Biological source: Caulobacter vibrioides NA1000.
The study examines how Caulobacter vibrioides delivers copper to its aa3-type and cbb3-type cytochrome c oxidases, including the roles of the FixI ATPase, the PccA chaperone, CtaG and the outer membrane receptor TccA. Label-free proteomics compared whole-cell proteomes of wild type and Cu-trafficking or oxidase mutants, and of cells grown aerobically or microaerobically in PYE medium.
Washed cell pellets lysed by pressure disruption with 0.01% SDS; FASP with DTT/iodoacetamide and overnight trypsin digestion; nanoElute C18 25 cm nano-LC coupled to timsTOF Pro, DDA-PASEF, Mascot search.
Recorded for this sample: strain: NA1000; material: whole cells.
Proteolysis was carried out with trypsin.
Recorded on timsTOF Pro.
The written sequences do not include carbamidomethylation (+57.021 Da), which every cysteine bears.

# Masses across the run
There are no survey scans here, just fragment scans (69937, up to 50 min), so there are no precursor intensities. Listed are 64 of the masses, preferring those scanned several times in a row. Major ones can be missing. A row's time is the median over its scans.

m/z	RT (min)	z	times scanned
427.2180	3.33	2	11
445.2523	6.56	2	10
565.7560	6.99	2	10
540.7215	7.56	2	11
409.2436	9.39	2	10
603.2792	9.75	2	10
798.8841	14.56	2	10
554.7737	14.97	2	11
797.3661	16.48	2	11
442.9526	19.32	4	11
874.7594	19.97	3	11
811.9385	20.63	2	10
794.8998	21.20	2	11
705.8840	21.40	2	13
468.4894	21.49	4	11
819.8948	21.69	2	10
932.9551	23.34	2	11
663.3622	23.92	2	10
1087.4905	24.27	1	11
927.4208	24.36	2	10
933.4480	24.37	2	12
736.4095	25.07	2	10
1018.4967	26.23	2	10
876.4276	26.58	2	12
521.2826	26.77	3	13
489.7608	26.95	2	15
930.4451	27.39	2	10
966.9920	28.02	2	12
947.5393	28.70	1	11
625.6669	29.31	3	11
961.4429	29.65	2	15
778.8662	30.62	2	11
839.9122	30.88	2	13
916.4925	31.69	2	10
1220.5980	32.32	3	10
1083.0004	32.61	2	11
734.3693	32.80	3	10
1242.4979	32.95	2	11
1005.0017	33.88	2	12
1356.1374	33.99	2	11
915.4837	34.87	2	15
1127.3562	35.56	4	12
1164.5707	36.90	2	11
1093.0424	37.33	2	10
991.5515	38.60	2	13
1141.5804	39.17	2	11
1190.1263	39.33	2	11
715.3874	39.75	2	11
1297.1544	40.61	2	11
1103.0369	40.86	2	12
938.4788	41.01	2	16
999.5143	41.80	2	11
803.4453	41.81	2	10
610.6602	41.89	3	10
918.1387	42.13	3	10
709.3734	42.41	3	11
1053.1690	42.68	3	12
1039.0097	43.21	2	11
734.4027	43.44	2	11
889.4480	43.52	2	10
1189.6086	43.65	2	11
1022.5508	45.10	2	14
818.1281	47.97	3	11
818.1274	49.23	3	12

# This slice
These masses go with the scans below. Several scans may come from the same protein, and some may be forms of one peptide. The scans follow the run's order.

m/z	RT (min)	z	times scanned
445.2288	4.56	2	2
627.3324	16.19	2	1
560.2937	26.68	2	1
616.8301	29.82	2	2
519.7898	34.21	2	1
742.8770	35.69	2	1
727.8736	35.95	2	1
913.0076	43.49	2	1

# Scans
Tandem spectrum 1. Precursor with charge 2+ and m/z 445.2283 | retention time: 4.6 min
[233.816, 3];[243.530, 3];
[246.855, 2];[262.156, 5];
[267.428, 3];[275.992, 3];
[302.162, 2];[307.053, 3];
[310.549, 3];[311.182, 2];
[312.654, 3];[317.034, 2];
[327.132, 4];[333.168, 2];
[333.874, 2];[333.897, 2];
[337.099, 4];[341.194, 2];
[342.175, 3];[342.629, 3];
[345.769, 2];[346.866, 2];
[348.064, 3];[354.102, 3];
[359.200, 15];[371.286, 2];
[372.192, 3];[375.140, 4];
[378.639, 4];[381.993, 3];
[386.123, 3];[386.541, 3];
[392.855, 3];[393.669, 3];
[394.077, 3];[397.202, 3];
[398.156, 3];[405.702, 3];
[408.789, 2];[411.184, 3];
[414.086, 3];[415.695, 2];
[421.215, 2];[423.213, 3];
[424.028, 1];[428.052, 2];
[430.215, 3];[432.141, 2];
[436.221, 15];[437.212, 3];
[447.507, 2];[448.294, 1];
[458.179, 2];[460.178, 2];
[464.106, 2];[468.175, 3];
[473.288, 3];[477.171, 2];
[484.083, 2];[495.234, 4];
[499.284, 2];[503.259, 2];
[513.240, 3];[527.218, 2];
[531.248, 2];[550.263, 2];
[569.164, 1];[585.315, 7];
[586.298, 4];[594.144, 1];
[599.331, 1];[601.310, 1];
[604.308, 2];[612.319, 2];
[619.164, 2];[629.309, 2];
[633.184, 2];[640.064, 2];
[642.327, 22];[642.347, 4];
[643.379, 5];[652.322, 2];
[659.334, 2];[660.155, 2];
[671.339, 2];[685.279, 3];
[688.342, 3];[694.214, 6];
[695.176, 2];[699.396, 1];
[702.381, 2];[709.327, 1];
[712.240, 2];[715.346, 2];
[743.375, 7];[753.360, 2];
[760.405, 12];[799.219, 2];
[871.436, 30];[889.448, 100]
Top hit: ETGSRPSR
Reliability: strong, 95%
From: histidine kinase (CCNA_03436, A0A0H3CBK8)
Fragment assignments: 262.16 = y2, 359.20 = y3, 760.41 = y7, 531.25 = b5, 715.35 = b7, 341.19 = y3-H2O, 342.18 = y3-NH3, 585.32 = y5-NH3, 642.33 = y6-NH3, 743.38 = y7-NH3, 372.19 = y7-NH3²⁺, 513.24 = b5-H2O, 503.26 = a5, 436.22 = prec-H2O²⁺, 889.45 = prec

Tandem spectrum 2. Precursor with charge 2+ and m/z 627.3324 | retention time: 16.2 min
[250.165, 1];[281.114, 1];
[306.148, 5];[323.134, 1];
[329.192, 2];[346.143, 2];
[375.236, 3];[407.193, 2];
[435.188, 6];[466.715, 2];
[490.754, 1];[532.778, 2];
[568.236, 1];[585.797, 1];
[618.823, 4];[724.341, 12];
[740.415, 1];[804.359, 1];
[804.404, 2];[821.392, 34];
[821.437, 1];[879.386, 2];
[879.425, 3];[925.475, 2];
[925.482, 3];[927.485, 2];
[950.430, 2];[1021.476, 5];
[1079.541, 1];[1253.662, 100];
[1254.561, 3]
Top hit: ATRPPGSPDVTR
Reliability: strong, 90%
From: histidine kinase (CCNA_03436, A0A0H3CBK8)
Fragment assignments: 375.24 = y3, 925.48 = y9, 329.19 = b3, 879.43 = b9, 1079.54 = b11, 532.78 = y10-NH3²⁺, 618.82 = prec-NH3²⁺, 1253.66 = prec

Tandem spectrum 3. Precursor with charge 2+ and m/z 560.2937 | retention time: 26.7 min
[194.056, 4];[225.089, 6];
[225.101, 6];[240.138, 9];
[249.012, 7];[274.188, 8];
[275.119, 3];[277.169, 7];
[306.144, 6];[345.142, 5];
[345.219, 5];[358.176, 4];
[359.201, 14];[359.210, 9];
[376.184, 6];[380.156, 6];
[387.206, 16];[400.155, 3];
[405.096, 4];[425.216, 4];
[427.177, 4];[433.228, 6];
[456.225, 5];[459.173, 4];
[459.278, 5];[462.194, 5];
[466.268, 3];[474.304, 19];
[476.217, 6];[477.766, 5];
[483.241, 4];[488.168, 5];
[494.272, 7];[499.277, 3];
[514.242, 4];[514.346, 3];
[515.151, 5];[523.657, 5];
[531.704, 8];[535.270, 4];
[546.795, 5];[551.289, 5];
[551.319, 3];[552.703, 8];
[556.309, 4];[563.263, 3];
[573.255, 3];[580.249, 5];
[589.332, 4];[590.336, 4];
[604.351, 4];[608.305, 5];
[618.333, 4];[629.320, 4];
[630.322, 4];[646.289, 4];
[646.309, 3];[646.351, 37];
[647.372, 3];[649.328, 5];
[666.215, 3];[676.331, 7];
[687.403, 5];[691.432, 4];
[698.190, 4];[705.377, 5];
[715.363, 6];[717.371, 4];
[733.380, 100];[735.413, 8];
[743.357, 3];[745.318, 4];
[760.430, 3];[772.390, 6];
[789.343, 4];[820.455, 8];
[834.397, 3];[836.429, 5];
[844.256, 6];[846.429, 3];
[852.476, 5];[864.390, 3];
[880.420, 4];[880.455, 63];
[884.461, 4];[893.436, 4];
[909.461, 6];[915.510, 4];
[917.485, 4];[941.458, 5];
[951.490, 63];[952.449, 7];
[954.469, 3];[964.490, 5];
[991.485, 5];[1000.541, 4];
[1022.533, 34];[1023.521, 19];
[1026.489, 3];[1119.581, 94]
Top hit: PAAFSGDVVTR
Reliability: very strong, 99%
From: histidine kinase (CCNA_03436, A0A0H3CBK8)
Fragment assignments: 474.30 = y4, 589.33 = y5, 646.35 = y6, 733.38 = y7, 880.46 = y8, 951.49 = y9, 1022.53 = y10, 240.14 = b3, 387.21 = b4, 646.29 = b7, 629.32 = y6-NH3, 715.36 = y7-H2O, 456.23 = b5-H2O, 359.21 = a4, 551.29 = prec-H2O²⁺, 1119.58 = prec, 306.14 = internal AFS

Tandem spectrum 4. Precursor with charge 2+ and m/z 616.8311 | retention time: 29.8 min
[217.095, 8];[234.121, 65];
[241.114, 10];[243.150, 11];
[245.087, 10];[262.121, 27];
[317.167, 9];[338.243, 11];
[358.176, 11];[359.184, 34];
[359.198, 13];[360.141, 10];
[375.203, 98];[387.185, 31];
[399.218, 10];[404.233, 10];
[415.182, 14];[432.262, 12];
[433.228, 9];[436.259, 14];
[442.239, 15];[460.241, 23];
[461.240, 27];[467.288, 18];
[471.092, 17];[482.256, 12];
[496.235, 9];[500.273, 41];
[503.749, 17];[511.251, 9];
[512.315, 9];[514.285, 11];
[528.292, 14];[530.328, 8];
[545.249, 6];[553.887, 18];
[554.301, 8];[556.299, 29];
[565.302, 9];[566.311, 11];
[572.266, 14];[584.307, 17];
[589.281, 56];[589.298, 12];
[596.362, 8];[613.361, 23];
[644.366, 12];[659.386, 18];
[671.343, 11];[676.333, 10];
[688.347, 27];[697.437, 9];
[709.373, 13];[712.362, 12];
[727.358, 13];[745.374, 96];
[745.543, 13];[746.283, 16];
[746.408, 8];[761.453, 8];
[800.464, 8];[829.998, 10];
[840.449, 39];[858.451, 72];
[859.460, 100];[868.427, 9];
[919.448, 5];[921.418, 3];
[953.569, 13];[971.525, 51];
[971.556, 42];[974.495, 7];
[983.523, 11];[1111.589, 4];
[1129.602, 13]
Top hit: unknown

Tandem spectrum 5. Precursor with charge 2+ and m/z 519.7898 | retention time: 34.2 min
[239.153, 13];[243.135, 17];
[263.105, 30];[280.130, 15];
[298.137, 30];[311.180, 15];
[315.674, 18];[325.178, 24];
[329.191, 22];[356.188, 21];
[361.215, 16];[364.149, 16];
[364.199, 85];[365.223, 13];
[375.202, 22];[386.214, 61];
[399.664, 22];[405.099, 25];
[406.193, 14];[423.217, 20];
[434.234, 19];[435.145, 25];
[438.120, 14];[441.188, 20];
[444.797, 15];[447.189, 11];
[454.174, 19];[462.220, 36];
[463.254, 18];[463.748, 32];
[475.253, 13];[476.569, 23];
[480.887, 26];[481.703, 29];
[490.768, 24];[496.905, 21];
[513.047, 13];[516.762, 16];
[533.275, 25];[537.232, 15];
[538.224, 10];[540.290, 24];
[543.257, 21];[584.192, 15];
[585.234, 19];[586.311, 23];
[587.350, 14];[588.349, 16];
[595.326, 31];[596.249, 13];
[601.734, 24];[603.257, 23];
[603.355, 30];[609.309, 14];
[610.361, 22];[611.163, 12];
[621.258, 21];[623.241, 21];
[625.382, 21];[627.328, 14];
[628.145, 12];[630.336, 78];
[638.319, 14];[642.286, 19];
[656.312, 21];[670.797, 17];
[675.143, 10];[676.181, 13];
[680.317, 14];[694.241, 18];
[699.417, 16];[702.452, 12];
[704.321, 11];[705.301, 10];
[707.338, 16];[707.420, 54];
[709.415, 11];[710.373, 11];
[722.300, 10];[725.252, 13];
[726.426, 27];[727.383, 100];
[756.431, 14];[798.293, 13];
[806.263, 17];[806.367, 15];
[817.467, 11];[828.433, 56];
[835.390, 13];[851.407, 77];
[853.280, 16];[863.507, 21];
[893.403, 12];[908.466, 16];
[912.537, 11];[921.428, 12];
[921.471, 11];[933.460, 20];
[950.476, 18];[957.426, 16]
Top hit: LPTPPFPGGR
Reliability: very strong, 99%
From: FAD dependent oxidoreductase (CCNA_03229, A0A0H3CCN0)
Fragment assignments: 386.21 = y4, 533.28 = y5, 630.34 = y6, 315.67 = y6²⁺, 727.38 = y7, 364.20 = y7²⁺, 828.43 = y8, 463.25 = y9²⁺, 710.37 = y7-NH3, 908.47 = y9-NH3

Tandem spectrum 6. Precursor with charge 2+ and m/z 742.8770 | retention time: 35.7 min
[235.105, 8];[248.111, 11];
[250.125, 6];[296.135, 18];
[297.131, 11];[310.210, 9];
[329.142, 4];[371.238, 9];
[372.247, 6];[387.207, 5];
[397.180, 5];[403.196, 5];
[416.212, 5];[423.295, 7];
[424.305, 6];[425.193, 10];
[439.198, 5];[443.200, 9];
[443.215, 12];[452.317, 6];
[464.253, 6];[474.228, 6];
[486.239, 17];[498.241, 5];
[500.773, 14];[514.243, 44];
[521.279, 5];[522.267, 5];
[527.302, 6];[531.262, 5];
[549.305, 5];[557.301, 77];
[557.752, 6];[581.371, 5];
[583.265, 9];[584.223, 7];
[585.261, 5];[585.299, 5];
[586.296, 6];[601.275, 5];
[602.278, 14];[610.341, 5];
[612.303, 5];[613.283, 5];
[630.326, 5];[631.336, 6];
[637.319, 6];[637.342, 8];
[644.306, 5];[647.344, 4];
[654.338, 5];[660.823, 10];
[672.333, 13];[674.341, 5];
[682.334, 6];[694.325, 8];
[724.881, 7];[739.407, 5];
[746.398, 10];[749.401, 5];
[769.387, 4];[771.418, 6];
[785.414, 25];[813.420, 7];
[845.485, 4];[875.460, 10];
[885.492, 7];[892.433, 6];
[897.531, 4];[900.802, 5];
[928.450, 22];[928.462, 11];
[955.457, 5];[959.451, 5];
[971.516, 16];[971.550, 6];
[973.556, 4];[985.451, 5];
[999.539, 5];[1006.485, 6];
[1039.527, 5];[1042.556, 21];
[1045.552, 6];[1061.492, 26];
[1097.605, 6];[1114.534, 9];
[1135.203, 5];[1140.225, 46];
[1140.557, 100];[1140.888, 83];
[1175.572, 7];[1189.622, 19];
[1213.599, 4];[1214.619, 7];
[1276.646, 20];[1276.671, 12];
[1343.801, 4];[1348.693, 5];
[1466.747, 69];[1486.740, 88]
Top hit: HASFASVLDGEVPR
Reliability: very strong, 99%
From: histidine kinase (CCNA_03436, A0A0H3CBK8)
Fragment assignments: 371.24 = y3, 557.30 = y5, 672.33 = y6, 785.41 = y7, 971.52 = y9, 1042.56 = y10, 1189.62 = y11, 1276.65 = y12, 674.34 = y13²⁺, 296.14 = b3, 443.20 = b4, 514.24 = b5, 601.28 = b6, 813.42 = b8, 928.45 = b9, 1114.53 = b11, 557.75 = b11²⁺, 1213.60 = b12, 630.33 = y12-NH3²⁺, 425.19 = b4-H2O, 583.27 = b6-H2O, 682.33 = b7-H2O

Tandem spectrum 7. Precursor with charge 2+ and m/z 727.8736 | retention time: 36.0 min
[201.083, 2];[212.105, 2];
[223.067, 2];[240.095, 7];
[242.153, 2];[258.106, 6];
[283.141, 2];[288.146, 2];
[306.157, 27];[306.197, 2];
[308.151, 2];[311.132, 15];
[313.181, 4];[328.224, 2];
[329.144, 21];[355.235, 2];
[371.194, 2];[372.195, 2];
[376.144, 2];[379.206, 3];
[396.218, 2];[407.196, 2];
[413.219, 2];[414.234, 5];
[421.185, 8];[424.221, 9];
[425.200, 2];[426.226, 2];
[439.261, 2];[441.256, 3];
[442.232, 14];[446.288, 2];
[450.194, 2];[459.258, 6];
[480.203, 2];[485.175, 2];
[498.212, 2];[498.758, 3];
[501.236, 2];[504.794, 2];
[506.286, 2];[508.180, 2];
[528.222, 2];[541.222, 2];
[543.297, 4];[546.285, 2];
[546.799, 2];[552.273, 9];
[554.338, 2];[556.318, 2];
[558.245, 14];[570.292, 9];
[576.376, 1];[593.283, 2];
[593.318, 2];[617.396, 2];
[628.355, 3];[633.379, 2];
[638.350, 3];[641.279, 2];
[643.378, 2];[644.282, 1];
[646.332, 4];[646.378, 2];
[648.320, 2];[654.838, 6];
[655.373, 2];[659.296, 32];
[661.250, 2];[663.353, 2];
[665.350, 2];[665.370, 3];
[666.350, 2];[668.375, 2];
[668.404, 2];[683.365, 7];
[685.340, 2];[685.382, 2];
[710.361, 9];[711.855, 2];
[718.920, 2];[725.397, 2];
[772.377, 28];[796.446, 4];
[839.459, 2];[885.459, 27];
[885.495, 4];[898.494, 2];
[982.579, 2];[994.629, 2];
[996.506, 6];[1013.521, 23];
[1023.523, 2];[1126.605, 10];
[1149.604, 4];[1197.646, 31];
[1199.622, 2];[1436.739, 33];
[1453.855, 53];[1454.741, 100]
Top hit: EQALQLLTHDMR
Reliability: very strong, 99%
From: histidine kinase (CCNA_03436, A0A0H3CBK8)
Fragment assignments: 306.16 = y2, 421.19 = y3, 558.25 = y4, 659.30 = y5, 772.38 = y6, 885.46 = y7, 1013.52 = y8, 1126.61 = y9, 1197.65 = y10, 663.35 = y11²⁺, 258.11 = b2, 329.14 = b3, 442.23 = b4, 570.29 = b5, 683.37 = b6, 796.45 = b7, 1149.60 = b10, 541.22 = y4-NH3, 641.28 = y5-H2O, 996.51 = y8-NH3, 498.76 = y8-NH3²⁺, 654.84 = y11-NH3²⁺, 240.10 = b2-H2O, 311.13 = b3-H2O, 424.22 = b4-H2O, 425.20 = b4-NH3, 552.27 = b5-H2O, 665.37 = b6-H2O, 666.35 = b6-NH3, 414.23 = a4, 655.37 = a6, 1454.74 = prec, 328.22 = internal LLT, 355.24 = internal LQL

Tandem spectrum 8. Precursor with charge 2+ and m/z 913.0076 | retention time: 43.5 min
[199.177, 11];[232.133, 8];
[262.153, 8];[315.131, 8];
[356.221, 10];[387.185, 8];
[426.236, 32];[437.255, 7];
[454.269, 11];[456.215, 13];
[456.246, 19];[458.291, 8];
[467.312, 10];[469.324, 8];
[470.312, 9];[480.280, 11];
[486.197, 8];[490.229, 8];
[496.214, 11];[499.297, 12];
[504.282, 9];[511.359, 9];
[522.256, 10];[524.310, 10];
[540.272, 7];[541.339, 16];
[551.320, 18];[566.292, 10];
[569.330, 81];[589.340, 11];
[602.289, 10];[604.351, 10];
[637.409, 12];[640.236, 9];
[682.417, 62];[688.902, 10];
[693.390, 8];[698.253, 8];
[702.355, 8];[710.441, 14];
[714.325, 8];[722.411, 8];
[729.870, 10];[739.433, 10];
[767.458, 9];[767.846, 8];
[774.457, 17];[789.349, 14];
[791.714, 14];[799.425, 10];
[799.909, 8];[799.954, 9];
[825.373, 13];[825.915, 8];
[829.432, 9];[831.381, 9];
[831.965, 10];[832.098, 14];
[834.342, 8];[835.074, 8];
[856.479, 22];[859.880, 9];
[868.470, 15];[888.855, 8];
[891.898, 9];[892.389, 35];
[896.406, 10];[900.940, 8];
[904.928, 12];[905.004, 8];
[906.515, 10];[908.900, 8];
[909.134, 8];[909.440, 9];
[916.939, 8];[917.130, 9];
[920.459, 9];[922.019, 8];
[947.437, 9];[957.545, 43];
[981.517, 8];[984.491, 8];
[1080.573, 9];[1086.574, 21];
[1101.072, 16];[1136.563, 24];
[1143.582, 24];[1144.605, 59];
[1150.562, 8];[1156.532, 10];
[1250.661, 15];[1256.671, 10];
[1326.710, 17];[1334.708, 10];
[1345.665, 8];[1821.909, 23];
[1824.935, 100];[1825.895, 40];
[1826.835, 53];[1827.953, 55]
Top hit: LLAEAALGETGPVDLLSR
Reliability: strong, 90%
From: FAD dependent oxidoreductase (CCNA_03229, A0A0H3CCN0)
Fragment assignments: 262.15 = y2, 856.48 = y8, 957.55 = y9, 1086.57 = y10, 1143.58 = y11, 1256.67 = y12, 799.91 = y16²⁺, 569.33 = b6, 682.42 = b7, 739.43 = b8, 868.47 = b9, 470.31 = y4-H2O, 480.28 = b5-H2O, 551.32 = b6-H2O, 199.18 = a2

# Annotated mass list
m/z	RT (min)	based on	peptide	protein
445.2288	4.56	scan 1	ETGSRPSR	histidine kinase (A0A0H3CBK8)
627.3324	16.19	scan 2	ATRPPGSPDVTR	histidine kinase (A0A0H3CBK8)
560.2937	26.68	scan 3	PAAFSGDVVTR	histidine kinase (A0A0H3CBK8)
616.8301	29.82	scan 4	unknown	-
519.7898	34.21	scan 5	LPTPPFPGGR	FAD dependent oxidoreductase (A0A0H3CCN0)
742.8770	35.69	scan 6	HASFASVLDGEVPR	histidine kinase (A0A0H3CBK8)
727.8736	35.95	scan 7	EQALQLLTHDMR	histidine kinase (A0A0H3CBK8)
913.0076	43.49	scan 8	LLAEAALGETGPVDLLSR	FAD dependent oxidoreductase (A0A0H3CCN0)

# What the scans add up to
- Scans 1, 2, 3, 6 and 7: 5 peptides of histidine kinase (CCNA_03436, A0A0H3CBK8). These scans cover residues 3-10, 195-206, 225-238, 392-402 and 537-548 of its 761 residues.
- Scans 5 and 8: 2 peptides of FAD dependent oxidoreductase (CCNA_03229, A0A0H3CCN0). These scans cover residues 382-409 of its 429 residues.